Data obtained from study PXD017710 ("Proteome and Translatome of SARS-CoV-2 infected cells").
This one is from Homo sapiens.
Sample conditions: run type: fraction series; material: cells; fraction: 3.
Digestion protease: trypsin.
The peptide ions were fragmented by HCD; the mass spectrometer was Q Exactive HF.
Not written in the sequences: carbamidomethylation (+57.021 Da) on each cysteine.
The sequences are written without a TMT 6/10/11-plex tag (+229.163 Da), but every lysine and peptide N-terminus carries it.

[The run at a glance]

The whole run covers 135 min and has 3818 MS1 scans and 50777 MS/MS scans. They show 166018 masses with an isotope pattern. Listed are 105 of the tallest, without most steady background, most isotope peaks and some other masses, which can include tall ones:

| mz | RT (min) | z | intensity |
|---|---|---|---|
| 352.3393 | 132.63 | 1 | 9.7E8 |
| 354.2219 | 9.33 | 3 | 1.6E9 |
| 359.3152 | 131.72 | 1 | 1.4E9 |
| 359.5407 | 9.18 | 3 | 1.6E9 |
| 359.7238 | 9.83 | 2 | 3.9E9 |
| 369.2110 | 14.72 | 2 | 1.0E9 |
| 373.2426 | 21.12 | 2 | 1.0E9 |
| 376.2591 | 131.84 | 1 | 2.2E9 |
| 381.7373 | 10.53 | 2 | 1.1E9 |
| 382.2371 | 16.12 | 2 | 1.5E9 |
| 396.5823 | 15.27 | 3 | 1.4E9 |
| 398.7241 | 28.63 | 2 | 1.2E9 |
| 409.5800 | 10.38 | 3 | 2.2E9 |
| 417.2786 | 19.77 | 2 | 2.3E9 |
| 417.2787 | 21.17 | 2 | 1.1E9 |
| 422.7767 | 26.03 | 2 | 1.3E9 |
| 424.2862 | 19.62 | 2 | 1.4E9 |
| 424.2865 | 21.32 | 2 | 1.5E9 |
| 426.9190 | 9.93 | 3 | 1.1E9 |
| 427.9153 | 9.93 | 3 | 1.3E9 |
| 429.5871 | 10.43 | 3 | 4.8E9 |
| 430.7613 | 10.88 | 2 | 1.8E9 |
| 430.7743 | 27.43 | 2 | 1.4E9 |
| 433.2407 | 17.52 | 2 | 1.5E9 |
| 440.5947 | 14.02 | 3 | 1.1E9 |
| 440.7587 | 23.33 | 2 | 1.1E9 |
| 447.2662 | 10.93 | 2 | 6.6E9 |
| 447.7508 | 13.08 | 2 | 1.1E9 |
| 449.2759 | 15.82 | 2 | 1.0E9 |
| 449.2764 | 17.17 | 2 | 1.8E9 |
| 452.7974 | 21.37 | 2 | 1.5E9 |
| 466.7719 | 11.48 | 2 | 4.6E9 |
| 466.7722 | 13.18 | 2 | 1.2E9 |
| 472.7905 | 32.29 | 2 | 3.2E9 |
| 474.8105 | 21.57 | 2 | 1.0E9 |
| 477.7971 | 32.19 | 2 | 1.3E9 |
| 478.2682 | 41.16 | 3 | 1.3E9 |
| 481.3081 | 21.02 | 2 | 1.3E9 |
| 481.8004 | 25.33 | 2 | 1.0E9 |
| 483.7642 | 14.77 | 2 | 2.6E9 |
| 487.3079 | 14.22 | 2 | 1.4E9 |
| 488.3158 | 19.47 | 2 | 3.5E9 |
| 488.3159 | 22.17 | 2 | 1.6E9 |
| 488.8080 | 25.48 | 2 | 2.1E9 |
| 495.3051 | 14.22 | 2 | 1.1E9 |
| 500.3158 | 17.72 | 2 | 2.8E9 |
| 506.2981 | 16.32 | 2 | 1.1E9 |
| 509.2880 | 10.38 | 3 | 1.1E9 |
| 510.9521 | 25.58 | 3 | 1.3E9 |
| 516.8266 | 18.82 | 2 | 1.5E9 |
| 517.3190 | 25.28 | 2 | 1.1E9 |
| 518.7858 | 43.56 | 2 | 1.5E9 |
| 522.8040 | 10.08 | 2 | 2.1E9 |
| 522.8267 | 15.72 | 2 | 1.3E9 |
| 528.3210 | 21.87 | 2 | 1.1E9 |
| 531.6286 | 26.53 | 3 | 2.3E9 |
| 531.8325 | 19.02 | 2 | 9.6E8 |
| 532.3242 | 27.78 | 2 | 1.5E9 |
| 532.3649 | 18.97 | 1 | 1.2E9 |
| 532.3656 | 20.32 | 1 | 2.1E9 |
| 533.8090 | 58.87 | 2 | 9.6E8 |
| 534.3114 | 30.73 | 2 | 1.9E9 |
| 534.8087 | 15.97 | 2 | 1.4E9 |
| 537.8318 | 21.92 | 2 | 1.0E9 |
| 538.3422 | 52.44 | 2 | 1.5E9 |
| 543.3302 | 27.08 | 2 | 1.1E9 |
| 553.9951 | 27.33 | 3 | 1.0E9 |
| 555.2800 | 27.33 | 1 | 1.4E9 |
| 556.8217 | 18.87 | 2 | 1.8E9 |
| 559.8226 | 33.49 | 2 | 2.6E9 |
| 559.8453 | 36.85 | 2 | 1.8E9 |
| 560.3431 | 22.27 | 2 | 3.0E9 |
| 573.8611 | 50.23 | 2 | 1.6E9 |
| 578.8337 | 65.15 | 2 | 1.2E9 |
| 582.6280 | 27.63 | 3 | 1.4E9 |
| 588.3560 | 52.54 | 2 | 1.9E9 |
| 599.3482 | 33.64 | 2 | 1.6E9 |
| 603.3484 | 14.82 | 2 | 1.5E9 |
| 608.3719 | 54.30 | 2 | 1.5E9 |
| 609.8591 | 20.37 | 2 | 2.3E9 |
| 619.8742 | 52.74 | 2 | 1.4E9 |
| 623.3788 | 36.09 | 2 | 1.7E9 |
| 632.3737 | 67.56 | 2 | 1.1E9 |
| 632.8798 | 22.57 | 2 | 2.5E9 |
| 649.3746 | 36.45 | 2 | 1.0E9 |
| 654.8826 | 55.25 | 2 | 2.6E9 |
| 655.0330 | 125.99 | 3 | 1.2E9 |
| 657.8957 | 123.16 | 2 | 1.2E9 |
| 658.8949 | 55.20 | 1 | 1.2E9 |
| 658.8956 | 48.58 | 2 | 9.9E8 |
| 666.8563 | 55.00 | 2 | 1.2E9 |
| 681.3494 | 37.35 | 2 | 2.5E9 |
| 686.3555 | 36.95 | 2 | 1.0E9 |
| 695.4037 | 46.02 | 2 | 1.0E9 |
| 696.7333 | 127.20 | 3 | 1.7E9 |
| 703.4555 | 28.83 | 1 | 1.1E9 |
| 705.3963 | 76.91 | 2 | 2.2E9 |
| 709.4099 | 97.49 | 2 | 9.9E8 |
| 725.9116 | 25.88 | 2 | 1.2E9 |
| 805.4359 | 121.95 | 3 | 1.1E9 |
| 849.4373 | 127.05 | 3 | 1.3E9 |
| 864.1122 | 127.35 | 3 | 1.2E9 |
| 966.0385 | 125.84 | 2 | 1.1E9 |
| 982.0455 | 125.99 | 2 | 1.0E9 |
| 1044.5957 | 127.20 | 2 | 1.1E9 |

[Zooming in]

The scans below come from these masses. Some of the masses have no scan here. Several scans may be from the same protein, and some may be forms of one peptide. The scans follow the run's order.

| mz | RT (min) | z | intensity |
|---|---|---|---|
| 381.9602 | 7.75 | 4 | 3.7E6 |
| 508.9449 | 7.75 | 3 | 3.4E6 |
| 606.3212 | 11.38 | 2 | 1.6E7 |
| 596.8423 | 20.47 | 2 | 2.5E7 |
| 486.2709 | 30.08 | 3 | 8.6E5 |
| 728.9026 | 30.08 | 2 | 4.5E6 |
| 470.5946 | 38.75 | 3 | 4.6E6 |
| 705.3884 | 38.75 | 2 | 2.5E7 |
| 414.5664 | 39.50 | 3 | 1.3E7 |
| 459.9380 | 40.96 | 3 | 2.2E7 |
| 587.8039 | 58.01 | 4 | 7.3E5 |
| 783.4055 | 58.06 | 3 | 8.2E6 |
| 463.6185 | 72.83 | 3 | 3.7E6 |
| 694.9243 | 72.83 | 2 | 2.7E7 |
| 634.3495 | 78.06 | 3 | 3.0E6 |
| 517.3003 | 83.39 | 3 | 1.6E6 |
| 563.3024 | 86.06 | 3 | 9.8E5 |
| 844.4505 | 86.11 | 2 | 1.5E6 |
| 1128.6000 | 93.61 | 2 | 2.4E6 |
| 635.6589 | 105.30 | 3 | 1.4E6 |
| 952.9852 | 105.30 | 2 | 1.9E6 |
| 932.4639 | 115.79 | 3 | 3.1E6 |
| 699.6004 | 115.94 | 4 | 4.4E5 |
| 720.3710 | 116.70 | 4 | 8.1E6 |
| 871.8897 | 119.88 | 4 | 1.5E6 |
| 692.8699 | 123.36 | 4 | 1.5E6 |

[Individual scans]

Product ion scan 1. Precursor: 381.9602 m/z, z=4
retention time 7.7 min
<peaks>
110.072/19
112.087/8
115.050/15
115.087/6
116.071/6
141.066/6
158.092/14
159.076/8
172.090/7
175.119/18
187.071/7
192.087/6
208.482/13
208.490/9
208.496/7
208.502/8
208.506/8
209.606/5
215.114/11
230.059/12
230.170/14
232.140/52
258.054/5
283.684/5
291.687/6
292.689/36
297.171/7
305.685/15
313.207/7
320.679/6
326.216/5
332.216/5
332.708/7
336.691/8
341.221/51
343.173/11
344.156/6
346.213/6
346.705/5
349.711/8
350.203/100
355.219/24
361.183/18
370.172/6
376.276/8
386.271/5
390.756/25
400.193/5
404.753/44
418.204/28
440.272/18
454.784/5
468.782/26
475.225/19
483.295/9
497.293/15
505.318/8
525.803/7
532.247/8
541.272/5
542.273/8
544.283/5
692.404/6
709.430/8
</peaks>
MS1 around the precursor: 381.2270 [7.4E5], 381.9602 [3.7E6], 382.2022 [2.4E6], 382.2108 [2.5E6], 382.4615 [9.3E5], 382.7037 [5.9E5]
Ranking:
1) RHSVVAGGGGGEGR (0.99)
Fragment annotation:
y1 175.119
y2 232.140
y3 361.183
y4 418.204
y4²⁺ 209.606
y5 475.225
y6 532.247
b1 386.271
b3²⁺ 305.685
b4 709.430
b4²⁺ 355.219
b5²⁺ 404.753
b6²⁺ 440.272
b7²⁺ 468.782
b8²⁺ 497.293
b9²⁺ 525.803
y1-NH3 158.092
y2-NH3 215.114
y3-H2O 343.173
y3-NH3 344.156
y3-H2O²⁺ 172.090
y4-H2O 400.193
b2-H2O 505.318
b3-NH3²⁺ 297.171
b4-NH3 692.404
b4-H2O²⁺ 346.213
b4-NH3²⁺ 346.705
int(GG) 115.050
int(GE-CO) 159.076
int(GE) 187.071
immonium H 110.072
immonium R-NH3 112.087
intact tag 230.170

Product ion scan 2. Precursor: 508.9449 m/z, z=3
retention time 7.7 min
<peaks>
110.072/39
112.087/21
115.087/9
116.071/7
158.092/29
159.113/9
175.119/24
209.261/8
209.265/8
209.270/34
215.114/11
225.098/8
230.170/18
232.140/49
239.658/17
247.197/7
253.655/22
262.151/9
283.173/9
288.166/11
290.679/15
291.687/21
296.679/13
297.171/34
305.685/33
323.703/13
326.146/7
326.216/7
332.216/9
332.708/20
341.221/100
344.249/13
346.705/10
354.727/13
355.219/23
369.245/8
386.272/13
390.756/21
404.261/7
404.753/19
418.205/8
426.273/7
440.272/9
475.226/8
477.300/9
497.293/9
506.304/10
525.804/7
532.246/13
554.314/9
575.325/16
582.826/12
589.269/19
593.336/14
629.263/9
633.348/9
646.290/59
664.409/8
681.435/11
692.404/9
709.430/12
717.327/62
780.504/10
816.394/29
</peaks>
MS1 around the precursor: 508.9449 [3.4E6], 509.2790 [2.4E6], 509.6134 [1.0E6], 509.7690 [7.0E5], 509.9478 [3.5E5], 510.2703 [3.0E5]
Same neutral mass as scan 1, in a different charge state and at about the same time. The peaks in common include that scan's b6²⁺, b8²⁺, b9²⁺, y1, y2, y4, y5 and y6.
Ranking:
1) RHSVVAGGGGGEGR (0.99)
Fragment annotation:
y1 175.119
y2 232.140
y4 418.205
y5 475.226
y6 532.246
y7 589.269
y8 646.290
y9 717.327
y10 816.394
b1 386.272
b3²⁺ 305.685
b4 709.430
b4²⁺ 355.219
b5²⁺ 404.753
b6²⁺ 440.272
b8²⁺ 497.293
b9²⁺ 525.804
b10²⁺ 554.314
b11²⁺ 582.826
y1-NH3 158.092
y2-NH3 215.114
y8-NH3 629.263
b2-NH3 506.304
b2-NH3²⁺ 253.655
b3-NH3 593.336
b3-H2O²⁺ 296.679
b3-NH3²⁺ 297.171
b4-NH3 692.404
b4-NH3²⁺ 346.705
a4 681.435
int(HS) 225.098
immonium H 110.072
immonium R-NH3 112.087
intact tag 230.170

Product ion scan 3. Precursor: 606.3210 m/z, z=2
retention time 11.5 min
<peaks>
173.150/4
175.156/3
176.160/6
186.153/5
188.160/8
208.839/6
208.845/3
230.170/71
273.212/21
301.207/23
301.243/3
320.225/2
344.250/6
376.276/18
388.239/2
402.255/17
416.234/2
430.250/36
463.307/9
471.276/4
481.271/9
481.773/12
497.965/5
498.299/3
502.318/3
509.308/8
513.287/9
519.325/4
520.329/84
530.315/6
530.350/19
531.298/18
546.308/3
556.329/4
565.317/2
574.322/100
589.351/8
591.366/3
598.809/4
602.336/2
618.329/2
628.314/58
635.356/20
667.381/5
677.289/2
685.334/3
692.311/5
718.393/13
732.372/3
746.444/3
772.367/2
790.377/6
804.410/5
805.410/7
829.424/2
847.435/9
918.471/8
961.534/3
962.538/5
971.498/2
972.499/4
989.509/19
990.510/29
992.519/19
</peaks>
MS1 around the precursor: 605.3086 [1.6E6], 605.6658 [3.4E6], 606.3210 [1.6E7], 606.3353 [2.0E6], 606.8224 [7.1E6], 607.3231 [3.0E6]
Ranking:
1) M(+15.99)AEDSGK (0.30)
Fragment annotation:
y1 376.276
y3 520.329
y4 635.356
b4 692.311
y3-H2O 502.318
y4-NH3 618.329
b3-CH4SO 513.287
b4-CH4SO 628.314
b6-CH4SO 772.367
parent-CH4SO²⁺ 574.322
intact tag 230.170

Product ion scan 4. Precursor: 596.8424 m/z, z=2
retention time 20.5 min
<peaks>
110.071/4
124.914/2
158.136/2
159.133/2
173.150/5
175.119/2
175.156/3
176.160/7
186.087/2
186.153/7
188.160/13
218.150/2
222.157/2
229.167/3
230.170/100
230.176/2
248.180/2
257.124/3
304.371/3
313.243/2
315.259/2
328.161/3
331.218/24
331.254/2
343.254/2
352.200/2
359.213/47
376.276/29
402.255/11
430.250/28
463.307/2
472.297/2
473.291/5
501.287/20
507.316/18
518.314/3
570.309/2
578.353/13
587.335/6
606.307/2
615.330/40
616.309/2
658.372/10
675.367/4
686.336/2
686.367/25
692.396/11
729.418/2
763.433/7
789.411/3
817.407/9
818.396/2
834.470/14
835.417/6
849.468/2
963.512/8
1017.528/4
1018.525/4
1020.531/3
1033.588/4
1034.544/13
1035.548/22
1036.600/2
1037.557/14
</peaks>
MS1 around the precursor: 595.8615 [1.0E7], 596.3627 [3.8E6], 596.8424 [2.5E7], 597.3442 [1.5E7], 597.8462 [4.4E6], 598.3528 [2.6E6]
Ranking:
1) EAANAMK (0.99)
Fragment annotation:
y1 376.276
y2 507.316
y3 578.353
y4 692.396
y5 763.433
y6 834.470
b1 359.213
b2 430.250
b3 501.287
b4 615.330
b5 686.367
b6 817.407
y4-NH3 675.367
a1 331.218
a2 402.255
a3 473.291
a4 587.335
a5 658.372
a6 789.411
int(AN) 186.087
int(AAN) 257.124
int(AANA) 328.161
intact tag 230.170

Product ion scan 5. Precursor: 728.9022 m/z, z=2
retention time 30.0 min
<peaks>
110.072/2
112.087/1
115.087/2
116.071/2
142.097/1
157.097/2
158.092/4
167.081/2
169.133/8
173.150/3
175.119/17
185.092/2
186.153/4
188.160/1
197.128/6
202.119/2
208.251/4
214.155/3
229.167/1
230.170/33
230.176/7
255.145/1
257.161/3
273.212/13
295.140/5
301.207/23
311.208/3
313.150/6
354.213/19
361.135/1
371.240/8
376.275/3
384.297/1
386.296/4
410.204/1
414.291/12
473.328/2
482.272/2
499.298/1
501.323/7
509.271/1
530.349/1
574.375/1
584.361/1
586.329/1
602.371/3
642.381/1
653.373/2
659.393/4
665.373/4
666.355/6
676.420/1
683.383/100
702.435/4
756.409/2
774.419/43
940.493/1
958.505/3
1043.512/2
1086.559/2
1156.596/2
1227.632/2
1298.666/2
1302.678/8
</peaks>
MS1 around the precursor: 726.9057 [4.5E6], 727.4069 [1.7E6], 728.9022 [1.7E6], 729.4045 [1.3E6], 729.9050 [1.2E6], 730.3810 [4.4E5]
Ranking:
1) ALSTGDPSQPVR (0.99)
Fragment annotation:
y1 175.119
y3 371.240
y4 499.298
y5 586.329
y6 683.383
y10 1043.512
y11 1156.596
b1 301.207
b2 414.291
b3 501.323
b4 602.371
b5 659.393
b6 774.419
b8 958.505
b9 1086.559
y1-NH3 158.092
y2-NH3 257.161
y3-NH3 354.213
y4-NH3 482.272
y6-H2O 665.373
y6-NH3 666.355
b4-H2O 584.361
b6-H2O 756.409
b8-H2O 940.493
a1 273.212
a2 386.296
a3 473.328
a4 574.375
int(PS-CO) 157.097
int(PS-H2O) 167.081
int(PV-CO) 169.133
int(PS) 185.092
int(PV) 197.128
int(PSQ-H2O) 295.140
int(PSQ) 313.150
int(STGD) 361.135
int(PSQP) 410.204
int(PSQPV) 509.271
immonium R-NH3 112.087
intact tag 230.170

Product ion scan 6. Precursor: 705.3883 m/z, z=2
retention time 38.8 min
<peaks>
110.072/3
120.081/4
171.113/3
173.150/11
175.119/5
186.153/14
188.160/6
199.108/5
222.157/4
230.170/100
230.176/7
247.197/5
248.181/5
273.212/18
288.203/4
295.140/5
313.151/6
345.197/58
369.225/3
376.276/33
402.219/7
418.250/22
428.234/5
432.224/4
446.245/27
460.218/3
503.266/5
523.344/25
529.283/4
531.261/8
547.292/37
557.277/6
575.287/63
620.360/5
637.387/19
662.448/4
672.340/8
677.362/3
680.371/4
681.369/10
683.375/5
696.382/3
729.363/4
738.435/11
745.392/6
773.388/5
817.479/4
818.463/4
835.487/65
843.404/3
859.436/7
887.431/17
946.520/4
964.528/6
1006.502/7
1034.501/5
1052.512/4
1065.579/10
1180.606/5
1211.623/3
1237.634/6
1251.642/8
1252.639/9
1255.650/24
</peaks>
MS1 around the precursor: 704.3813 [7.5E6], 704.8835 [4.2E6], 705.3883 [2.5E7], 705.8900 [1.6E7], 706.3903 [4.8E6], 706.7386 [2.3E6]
Ranking:
1) DTEPTNFK (0.99)
Fragment annotation:
y1 376.276
y2 523.344
y3 637.387
y4 738.435
y5 835.487
y5²⁺ 418.250
y6 964.528
y7 1065.579
b1 345.197
b2 446.245
b3 575.287
b4 672.340
b5 773.388
b6 887.431
b7 1034.501
y3-NH3 620.360
y5-H2O 817.479
y5-NH3 818.463
y6-H2O 946.520
b2-H2O 428.234
b3-H2O 557.277
a3 547.292
a5 745.392
a6 859.436
a7 1006.502
parent-H2O²⁺ 696.382
int(PT-CO) 171.113
int(PT) 199.108
int(PTN-H2O) 295.140
int(PTN) 313.151
int(PTNF) 460.218
immonium F 120.081
intact tag 230.170

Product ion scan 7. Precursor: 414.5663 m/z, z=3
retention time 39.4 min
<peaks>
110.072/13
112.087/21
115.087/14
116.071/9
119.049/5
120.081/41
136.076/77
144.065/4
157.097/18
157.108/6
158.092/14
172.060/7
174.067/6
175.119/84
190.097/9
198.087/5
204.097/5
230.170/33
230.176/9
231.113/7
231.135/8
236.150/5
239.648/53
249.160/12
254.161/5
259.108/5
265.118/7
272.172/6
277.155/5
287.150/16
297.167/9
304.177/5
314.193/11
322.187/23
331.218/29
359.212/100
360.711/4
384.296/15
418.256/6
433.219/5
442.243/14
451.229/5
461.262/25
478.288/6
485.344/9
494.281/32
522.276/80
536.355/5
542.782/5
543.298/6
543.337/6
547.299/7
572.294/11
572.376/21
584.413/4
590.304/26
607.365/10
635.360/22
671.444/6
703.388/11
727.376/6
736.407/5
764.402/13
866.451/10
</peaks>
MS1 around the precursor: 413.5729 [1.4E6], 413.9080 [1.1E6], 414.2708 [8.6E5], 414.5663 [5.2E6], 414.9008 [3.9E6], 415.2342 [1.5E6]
Ranking:
1) EYLEFRR (0.95)
Fragment annotation:
y1 175.119
y2 331.218
y3 478.288
y3²⁺ 239.648
y5²⁺ 360.711
y6²⁺ 442.243
b1 359.212
b2 522.276
b3 635.360
b4 764.402
y1-H2O 157.108
y1-NH3 158.092
y2-NH3 314.193
y3-NH3 461.262
y3-NH3²⁺ 231.135
y4-NH3 590.304
y5-NH3 703.388
y6-NH3 866.451
a2 494.281
a3 607.365
a4 736.407
int(YL-CO) 249.160
int(YL) 277.155
int(FR) 304.177
int(EFR) 433.219
immonium R-NH3 112.087
immonium F 120.081
immonium Y 136.076
intact tag 230.170

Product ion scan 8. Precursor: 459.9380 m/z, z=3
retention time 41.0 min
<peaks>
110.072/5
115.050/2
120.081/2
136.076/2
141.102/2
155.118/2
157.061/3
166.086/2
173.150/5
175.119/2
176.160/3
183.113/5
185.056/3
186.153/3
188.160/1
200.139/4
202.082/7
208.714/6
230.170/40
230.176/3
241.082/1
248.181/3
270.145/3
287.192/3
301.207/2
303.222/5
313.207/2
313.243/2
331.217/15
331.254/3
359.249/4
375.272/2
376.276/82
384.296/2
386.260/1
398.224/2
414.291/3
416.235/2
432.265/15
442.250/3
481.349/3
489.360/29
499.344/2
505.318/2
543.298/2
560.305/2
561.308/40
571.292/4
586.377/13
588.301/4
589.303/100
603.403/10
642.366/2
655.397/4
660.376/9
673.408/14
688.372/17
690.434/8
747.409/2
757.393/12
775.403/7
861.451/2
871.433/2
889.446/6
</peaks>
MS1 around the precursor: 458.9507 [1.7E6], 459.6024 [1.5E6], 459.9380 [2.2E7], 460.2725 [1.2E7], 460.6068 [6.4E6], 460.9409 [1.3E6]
Ranking:
1) TEEVSNLK (0.99)
Fragment annotation:
y1 376.276
y2 489.360
y3 603.403
y4 690.434
b1 331.217
b3 589.303
b4 688.372
b5 775.403
b6 889.446
y1-NH3 359.249
y3-NH3 586.377
y4-NH3 673.408
b2-H2O 442.250
b3-H2O 571.292
b5-H2O 757.393
b6-H2O 871.433
a1 303.222
a2 432.265
a3 561.308
a4 660.376
a5 747.409
a6 861.451
int(SN) 202.082
intact tag 230.170

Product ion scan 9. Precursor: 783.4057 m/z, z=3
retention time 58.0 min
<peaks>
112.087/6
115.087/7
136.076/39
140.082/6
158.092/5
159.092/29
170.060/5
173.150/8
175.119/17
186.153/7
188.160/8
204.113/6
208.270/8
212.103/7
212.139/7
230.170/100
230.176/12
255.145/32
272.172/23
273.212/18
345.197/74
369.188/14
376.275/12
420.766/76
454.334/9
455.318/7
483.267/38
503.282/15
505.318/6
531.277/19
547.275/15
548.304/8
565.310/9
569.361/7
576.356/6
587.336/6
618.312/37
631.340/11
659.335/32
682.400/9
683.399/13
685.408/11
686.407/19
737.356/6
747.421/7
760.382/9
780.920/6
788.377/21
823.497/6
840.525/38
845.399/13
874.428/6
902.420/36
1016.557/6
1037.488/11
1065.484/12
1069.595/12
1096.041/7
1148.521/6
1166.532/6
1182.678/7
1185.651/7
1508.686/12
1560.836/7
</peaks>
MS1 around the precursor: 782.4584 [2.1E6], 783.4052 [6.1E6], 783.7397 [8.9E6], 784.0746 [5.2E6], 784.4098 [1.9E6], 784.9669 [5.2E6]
Ranking:
1) DWQEGGYTINDKPNPR (0.99)
Fragment annotation:
y1 175.119
y2 272.172
y4 483.267
y5 840.525
y5²⁺ 420.766
y7 1069.595
y8 1182.678
y12 1560.836
y12²⁺ 780.920
b1 345.197
b2 531.277
b3 659.335
b4 788.377
b5 845.399
b6 902.420
b7 1065.484
b8 1166.532
b11 1508.686
y1-NH3 158.092
y2-NH3 255.145
y3-NH3 369.188
y5-NH3 823.497
b8-H2O 1148.521
a2 503.282
a3 631.340
a4 760.382
a6 874.428
a7 1037.488
int(PN) 212.103
int(KP) 455.318
int(KPN) 569.361
int(NDK) 587.336
immonium R-NH3 112.087
immonium Y 136.076
immonium W 159.092
intact tag 230.170

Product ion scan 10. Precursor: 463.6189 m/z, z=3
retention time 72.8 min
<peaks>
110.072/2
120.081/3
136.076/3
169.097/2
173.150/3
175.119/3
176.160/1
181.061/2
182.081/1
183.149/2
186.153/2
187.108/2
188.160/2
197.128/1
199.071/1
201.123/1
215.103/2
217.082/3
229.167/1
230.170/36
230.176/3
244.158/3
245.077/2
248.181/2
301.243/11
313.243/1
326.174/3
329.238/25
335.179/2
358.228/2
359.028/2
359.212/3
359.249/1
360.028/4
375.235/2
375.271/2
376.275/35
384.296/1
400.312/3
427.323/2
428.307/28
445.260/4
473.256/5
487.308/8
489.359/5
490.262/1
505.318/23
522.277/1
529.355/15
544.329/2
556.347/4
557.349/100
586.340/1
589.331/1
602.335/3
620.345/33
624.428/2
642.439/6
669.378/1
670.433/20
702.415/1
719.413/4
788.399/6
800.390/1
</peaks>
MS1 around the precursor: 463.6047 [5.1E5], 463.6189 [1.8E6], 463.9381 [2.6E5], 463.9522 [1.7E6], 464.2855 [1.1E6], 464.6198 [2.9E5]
Ranking:
1) VVEIVDEK (0.99)
Fragment annotation:
y1 376.275
y2 505.318
y3 620.345
y4 719.413
b1 329.238
b2 428.307
b3 557.349
b4 670.433
y1-NH3 359.249
y2-H2O 487.308
y2-H2O²⁺ 244.158
y3-H2O 602.335
a1 301.243
a2 400.312
a3 529.355
a4 642.439
int(VD-CO) 187.108
int(VD) 215.103
int(DE-CO) 217.082
int(DE) 245.077
intact tag 230.170

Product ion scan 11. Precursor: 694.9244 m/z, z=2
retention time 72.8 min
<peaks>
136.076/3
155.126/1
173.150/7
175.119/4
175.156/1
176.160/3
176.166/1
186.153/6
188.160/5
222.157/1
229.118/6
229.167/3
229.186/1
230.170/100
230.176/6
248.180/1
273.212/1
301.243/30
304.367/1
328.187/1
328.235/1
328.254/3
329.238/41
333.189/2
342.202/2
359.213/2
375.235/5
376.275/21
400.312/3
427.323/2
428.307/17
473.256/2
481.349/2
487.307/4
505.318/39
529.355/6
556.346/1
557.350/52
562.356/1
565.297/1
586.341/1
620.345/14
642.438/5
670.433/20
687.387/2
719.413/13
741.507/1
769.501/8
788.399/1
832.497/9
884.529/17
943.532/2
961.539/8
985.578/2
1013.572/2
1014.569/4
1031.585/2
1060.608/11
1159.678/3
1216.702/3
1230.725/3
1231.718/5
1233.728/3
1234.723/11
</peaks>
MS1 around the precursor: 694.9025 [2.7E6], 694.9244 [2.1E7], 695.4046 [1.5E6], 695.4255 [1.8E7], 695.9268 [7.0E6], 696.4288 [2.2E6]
The same neutral mass as scan 10, in a different charge state and at about the same time. The peaks in common include that scan's b1, b2, b3, b4, y1, y2, y3 and y4.
Ranking:
1) VVEIVDEK (0.99)
Fragment annotation:
y1 376.275
y2 505.318
y3 620.345
y4 719.413
y5 832.497
y6 961.539
y7 1060.608
b1 329.238
b2 428.307
b3 557.350
b4 670.433
b5 769.501
b6 884.529
b7 1013.572
y2-H2O 487.307
y6-H2O 943.532
a1 301.243
a2 400.312
a3 529.355
a4 642.438
a5 741.507
a7 985.578
int(VE) 229.118
int(IVD) 328.187
int(VEI) 342.202
intact tag 230.170

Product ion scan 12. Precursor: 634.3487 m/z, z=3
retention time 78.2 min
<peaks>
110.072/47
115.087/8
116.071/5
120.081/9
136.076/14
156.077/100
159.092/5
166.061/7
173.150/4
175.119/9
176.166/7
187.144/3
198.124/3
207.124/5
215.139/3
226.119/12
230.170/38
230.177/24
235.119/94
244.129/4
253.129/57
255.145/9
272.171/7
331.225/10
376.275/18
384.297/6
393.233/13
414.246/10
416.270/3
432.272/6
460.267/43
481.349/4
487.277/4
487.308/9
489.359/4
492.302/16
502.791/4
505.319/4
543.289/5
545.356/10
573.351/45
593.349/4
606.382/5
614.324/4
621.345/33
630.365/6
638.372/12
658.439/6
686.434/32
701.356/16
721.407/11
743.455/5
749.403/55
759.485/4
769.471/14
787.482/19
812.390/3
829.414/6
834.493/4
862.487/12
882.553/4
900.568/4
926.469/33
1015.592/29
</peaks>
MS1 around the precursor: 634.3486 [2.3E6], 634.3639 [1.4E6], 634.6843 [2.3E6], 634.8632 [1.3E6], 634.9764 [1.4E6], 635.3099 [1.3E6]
Ranking:
1) YVEQILPQSAEAAPR (0.99)
Fragment annotation:
y1 175.119
y2 272.171
y4 414.246
y5 543.289
y6 614.324
y7 701.356
y8 829.414
y9 926.469
b1 393.233
b2 492.302
b3 621.345
b4 749.403
b5 862.487
y2-NH3 255.145
y8-NH3 812.390
a3 593.349
a4 721.407
a5 834.493
immonium Y 136.076
intact tag 230.170

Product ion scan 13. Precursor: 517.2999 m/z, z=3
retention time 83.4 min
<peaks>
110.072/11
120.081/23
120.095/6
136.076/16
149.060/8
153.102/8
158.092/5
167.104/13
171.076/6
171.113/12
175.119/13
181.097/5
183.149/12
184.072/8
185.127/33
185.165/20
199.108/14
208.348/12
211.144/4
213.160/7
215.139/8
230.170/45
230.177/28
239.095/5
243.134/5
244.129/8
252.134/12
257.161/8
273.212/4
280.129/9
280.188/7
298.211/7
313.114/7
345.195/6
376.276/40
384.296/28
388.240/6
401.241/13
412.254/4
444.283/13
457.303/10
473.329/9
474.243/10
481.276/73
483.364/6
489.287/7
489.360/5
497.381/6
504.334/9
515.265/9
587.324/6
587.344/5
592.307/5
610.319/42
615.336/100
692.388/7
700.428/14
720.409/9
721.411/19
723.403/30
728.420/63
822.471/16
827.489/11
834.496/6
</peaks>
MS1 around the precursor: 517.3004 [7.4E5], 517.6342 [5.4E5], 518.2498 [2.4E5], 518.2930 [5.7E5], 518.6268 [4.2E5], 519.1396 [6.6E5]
Ranking: no confident match

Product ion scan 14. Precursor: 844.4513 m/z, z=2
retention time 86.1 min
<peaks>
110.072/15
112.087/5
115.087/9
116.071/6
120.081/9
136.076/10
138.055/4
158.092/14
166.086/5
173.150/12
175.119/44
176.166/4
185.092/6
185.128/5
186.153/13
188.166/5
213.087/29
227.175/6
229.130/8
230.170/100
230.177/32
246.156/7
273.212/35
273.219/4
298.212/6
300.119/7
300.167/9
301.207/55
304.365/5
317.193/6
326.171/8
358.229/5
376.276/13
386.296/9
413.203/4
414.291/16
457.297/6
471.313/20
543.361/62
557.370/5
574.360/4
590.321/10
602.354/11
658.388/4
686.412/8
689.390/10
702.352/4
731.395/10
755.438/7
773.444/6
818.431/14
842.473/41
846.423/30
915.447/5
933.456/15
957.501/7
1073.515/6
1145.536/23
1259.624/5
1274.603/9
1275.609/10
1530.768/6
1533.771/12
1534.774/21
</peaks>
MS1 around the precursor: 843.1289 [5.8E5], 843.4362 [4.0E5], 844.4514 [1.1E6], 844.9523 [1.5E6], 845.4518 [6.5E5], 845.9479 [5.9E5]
Ranking:
1) AIGMEDSPDLLAAR (0.99)
Fragment annotation:
y1 175.119
y2 246.156
y3 317.193
y5 543.361
y6 658.388
y7 755.438
y8 842.473
y9 957.501
y12 1274.603
b1 301.207
b2 414.291
b3 471.313
b4 602.354
b5 731.395
b6 846.423
b7 933.456
b9 1145.536
y1-NH3 158.092
y2-NH3 229.130
y3-NH3 300.167
b7-H2O 915.447
a1 273.212
a2 386.296
a4 574.360
a6 818.431
int(SP) 185.092
int(LA) 185.128
int(PD) 213.087
int(LL) 227.175
int(LLA) 298.212
int(DSP) 300.119
int(PDL) 326.171
int(SPDL) 413.203
immonium R-NH3 112.087
intact tag 230.170
y12 13C 1275.609

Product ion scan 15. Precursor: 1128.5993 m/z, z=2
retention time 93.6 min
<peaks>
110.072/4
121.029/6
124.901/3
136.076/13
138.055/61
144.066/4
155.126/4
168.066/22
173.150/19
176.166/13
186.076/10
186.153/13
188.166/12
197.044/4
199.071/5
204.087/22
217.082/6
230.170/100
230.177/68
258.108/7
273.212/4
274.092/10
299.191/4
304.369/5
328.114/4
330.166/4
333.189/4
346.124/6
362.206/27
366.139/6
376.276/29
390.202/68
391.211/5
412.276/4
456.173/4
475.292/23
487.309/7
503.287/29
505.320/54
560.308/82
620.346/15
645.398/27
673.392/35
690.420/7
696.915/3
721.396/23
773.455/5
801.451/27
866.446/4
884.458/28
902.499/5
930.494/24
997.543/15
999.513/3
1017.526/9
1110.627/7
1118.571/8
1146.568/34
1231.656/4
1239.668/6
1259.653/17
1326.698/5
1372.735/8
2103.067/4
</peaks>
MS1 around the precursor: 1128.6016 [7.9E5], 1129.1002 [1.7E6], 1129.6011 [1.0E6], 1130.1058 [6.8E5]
Ranking: unknown

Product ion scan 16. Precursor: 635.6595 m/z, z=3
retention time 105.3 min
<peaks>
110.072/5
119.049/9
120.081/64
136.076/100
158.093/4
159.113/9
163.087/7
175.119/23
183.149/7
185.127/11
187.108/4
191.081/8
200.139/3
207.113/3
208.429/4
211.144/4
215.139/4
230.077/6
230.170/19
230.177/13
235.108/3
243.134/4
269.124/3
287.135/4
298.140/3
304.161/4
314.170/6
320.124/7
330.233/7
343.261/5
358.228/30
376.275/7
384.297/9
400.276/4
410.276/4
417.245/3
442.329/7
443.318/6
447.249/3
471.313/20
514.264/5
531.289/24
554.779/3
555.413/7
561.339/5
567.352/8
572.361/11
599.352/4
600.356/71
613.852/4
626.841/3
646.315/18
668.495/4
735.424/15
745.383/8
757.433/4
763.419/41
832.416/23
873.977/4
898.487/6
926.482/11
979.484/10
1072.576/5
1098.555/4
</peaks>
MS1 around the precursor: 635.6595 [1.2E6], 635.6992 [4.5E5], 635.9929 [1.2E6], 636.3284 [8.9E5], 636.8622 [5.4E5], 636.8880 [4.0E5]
Ranking:
1) QIEYYFSVDNLER (0.99)
Fragment annotation:
y1 175.119
y2 304.161
y3 417.245
y4 531.289
y5 646.315
y6 745.383
y7 832.416
y8 979.484
b1 358.228
b2 471.313
b3 600.356
b4 763.419
b5 926.482
y1-NH3 158.093
y2-NH3 287.135
y4-NH3 514.264
a1 330.233
a2 443.318
a3 572.361
a4 735.424
a5 898.487
int(SV-CO) 159.113
int(SV) 187.108
int(FS-CO) 207.113
int(IE-CO) 215.139
int(DN) 230.077
int(FS) 235.108
int(IE) 243.134
immonium F 120.081
immonium Y 136.076
intact tag 230.170

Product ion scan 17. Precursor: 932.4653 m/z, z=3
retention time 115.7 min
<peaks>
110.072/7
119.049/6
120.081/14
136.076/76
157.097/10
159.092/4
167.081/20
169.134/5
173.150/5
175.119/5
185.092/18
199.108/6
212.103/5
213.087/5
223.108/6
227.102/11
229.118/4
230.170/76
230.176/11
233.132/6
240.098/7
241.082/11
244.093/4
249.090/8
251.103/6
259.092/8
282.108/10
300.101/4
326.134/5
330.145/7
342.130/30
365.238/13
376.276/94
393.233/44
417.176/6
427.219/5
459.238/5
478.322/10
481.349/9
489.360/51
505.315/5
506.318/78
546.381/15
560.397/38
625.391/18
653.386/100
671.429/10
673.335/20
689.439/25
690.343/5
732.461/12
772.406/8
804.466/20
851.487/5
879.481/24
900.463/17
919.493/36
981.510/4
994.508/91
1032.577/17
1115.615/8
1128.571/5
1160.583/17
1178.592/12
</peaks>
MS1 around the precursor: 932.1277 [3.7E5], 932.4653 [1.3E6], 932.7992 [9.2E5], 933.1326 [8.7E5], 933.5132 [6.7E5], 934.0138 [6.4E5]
Ranking:
1) YLFPEDPSYSSTM(+15.99)IDDEALK (0.99)
Fragment annotation:
y1 376.276
y2 489.360
y3 560.397
y4 689.439
y5 804.466
y6 919.493
y7 1032.577
b1 393.233
b2 506.318
b3 653.386
b5 879.481
b6 994.508
b8 1178.592
y4-H2O 671.429
y8-CH4SO 1115.615
b8-H2O 1160.583
a1 365.238
a2 478.322
a3 625.391
a5 851.487
int(PS-CO) 157.097
int(PS-H2O) 167.081
int(PS) 185.092
int(PE-CO) 199.108
int(DP) 213.087
int(SY-CO) 223.108
int(PE) 227.102
int(ID) 229.118
int(TM(+15.99)) 249.090
int(SY) 251.103
int(PED) 342.130
immonium F 120.081
immonium Y 136.076
intact tag 230.170

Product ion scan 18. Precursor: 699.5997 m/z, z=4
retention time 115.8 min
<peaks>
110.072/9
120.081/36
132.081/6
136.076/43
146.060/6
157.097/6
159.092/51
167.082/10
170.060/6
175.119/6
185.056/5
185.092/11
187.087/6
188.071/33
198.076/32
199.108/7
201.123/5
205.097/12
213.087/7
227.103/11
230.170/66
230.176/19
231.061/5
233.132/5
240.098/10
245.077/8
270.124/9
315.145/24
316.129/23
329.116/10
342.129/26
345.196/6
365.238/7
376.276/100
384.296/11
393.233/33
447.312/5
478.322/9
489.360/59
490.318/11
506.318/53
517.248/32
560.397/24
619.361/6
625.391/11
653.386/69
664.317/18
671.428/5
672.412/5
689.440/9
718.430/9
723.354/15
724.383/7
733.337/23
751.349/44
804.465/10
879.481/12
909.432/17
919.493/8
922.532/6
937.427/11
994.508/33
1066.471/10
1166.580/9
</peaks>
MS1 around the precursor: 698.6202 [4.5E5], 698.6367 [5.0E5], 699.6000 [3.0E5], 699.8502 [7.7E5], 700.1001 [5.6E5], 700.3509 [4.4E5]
The same neutral mass as scan 17, at another charge and at about the same time. The peaks in common include that scan's b5, b6, y1, y2, y3, y4, y5 and y6.
Ranking:
1) YLFPEDPSYSSTM(+15.99)IDDEALK (0.99)
Fragment annotation:
y1 376.276
y2 489.360
y3 560.397
y4 689.440
y5 804.465
y6 919.493
b1 393.233
b2 506.318
b3 653.386
b5 879.481
b6 994.508
y4-H2O 671.428
y4-NH3 672.412
a1 365.238
a2 478.322
a3 625.391
int(PS-CO) 157.097
int(PS-H2O) 167.082
int(PS) 185.092
int(PE-CO) 199.108
int(DP) 213.087
int(PE) 227.103
int(DD) 231.061
int(ED) 245.077
int(PED) 342.129
immonium F 120.081
immonium Y 136.076
intact tag 230.170

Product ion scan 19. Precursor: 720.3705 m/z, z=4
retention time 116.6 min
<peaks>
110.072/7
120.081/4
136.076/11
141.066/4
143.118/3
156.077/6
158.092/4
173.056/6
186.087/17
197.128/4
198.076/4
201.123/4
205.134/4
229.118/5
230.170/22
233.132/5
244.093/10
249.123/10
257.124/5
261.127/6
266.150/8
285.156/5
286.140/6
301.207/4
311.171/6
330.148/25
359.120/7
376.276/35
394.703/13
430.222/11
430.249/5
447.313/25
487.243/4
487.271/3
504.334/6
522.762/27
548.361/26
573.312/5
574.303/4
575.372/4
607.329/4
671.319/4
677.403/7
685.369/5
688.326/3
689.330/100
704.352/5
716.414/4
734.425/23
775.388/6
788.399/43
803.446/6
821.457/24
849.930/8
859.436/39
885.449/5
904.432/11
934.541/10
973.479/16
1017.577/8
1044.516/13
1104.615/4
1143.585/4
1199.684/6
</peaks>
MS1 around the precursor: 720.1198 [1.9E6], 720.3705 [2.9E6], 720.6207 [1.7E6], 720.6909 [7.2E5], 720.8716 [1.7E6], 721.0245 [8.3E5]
Ranking:
1) ILQEYVEHQVDDAMM(+15.99)ANAAQK (0.50)
2) ILQEYVEHQVDDAM(+15.99)MANAAQK (0.35)
Positional isomers that this scan does not fully resolve.
Fragment annotation (first sequence):
y1 376.276
y2 504.334
y3 575.372
b7 1104.615
b9²⁺ 685.369
b12²⁺ 849.930
b13²⁺ 885.449
immonium H 110.072
immonium Y 136.076
intact tag 230.170

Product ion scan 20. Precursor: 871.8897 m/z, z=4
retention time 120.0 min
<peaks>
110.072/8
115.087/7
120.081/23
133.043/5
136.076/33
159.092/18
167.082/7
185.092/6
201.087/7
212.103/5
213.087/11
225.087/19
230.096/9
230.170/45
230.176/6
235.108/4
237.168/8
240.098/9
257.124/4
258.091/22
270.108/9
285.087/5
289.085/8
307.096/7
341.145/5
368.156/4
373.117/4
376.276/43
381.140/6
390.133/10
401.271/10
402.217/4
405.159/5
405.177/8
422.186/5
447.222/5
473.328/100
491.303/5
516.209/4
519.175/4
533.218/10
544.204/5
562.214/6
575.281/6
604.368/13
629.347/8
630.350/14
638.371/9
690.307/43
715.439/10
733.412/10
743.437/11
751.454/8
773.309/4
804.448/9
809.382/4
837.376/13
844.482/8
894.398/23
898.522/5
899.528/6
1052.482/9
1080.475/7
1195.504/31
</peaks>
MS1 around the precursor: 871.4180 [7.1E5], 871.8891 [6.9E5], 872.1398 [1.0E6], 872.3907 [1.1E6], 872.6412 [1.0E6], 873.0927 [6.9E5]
Ranking:
1) GCQDFGWDPCFQPDGYEQTYAEMPK (0.99)
Fragment annotation:
y1 376.276
y2 473.328
y2²⁺ 237.168
y3 604.368
y4 733.412
y5 804.448
b2 447.222
b3 575.281
b4 690.307
b5 837.376
b6 894.398
b7 1080.475
b8 1195.504
a5 809.382
a7 1052.482
int(DP-CO) 185.092
int(AE) 201.087
int(DP) 213.087
int(PC-CO) 230.096
int(YA) 235.108
int(PC) 258.091
int(PDG) 270.108
int(QPD) 341.145
int(DPC) 373.117
int(PCF) 405.159
int(PCFQ) 533.218
int(PDGYE) 562.214
immonium F 120.081
immonium C(cam) 133.043
immonium Y 136.076
immonium W 159.092
intact tag 230.170

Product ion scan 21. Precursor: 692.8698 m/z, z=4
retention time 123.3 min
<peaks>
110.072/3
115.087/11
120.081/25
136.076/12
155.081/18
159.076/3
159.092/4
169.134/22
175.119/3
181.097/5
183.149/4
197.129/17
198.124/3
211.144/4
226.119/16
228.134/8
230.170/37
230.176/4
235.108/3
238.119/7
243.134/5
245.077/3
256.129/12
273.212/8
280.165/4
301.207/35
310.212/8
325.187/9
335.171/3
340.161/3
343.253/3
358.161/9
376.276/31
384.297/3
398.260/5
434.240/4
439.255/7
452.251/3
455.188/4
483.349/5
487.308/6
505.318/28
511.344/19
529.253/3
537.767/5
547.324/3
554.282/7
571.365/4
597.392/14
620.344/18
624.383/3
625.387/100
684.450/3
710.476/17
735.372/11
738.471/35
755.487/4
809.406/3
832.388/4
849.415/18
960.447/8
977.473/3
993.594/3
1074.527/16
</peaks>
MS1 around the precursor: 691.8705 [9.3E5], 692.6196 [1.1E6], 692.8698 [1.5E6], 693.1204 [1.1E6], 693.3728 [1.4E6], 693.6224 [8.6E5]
Ranking:
1) APLNIPGTPVLEDFPQNDDEK with an M+1 precursor (0.99)
Fragment annotation:
y1 376.276
y2 505.318
y3 620.344
y4 735.372
y5 849.415
y6 977.473
y7 1074.527
y7²⁺ 537.767
b1 301.207
b2 398.260
b3 511.344
b4 625.387
b5 738.471
b8 993.594
y2-H2O 487.308
y5-NH3 832.388
y6-NH3 960.447
y7-NH3²⁺ 529.253
a1 273.212
a3 483.349
a4 597.392
a5 710.476
int(PG) 155.081
int(GT) 159.076
int(PV-CO) 169.134
int(PL-CO) 183.149
int(PV) 197.129
int(PQ-CO) 198.124
int(PL) 211.144
int(PQ) 226.119
int(LN) 228.134
int(PGT-H2O) 238.119
int(LE) 243.134
int(ED) 245.077
int(PGT) 256.129
int(PVL) 310.212
int(PLN) 325.187
int(PQN) 340.161
int(LED) 358.161
int(PVLE) 439.255
int(PGTPV) 452.251
int(PQND) 455.188
int(PVLED) 554.282
immonium F 120.081
intact tag 230.170

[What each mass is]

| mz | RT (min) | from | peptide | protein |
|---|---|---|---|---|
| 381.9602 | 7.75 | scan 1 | RHSVVAGGGGGEGR | LARP1 |
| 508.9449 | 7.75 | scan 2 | RHSVVAGGGGGEGR | LARP1 |
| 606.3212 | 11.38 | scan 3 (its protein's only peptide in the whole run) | M(+15.99)AEDSGK (only a guess) | CASP5, if the peptide is right (rests on one peptide) |
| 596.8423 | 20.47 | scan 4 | EAANAMK | ACSL4 |
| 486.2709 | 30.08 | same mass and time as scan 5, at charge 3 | ALSTGDPSQPVR | ITPA |
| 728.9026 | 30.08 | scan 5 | ALSTGDPSQPVR | ITPA |
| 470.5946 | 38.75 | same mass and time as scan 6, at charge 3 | DTEPTNFK | NCAPH |
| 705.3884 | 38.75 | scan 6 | DTEPTNFK | NCAPH |
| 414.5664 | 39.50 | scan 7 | EYLEFRR | NIPSNAP1 |
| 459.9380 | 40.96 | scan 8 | TEEVSNLK | LARP1 |
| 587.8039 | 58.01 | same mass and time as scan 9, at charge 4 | DWQEGGYTINDKPNPR | ACSL4 |
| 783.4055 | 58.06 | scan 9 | DWQEGGYTINDKPNPR | ACSL4 |
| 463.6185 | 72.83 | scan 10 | VVEIVDEK | LARP1 |
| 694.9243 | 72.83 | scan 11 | VVEIVDEK | LARP1 |
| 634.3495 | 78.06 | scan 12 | YVEQILPQSAEAAPR | PDE3A |
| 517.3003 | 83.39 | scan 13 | unlabelled | - |
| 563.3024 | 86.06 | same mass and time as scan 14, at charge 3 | AIGMEDSPDLLAAR | ASNS |
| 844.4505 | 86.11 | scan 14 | AIGMEDSPDLLAAR | ASNS |
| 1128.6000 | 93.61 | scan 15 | unlabelled | - |
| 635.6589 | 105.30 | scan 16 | QIEYYFSVDNLER | LARP1 |
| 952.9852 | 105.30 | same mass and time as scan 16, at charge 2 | QIEYYFSVDNLER | LARP1 |
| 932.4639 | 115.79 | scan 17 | YLFPEDPSYSSTM(+15.99)IDDEALK | PRKAA1 |
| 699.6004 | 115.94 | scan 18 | YLFPEDPSYSSTM(+15.99)IDDEALK | PRKAA1 |
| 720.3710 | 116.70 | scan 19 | ILQEYVEHQVDDAMM(+15.99)ANAAQK (site uncertain) | ASNS |
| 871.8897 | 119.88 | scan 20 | GCQDFGWDPCFQPDGYEQTYAEMPK | ITPA |
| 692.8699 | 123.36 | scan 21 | APLNIPGTPVLEDFPQNDDEK with an M+1 precursor | NCAPH |

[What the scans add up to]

- Scans 1, 2, 8, 10, 11 and 16: 4 peptides of La-related protein 1 (LARP1, Q6PKG0). These scans cover residues 410-422, 466-473, 532-539 and 1038-1051 of its 1096 residues.
- Scans 4 and 9: 2 peptides of Long-chain-fatty-acid--CoA ligase 4 (ACSL4, O60488). These scans cover residues 501-516 and 655-661 of its 711 residues.
- Scans 5 and 20: 2 peptides of Inosine triphosphate pyrophosphatase (ITPA, Q9BY32). These scans cover residues 119-130 and 145-169 of its 194 residues.
- Scans 6 and 21: 2 peptides of Condensin complex subunit 2 (NCAPH, Q15003). These scans cover residues 42-62 and 145-152 of its 741 residues.
- Scans 14 and 19: 2 peptides of Asparagine synthetase [glutamine-hydrolyzing] (ASNS, P08243). These scans cover residues 287-300 and 484-504 of its 561 residues.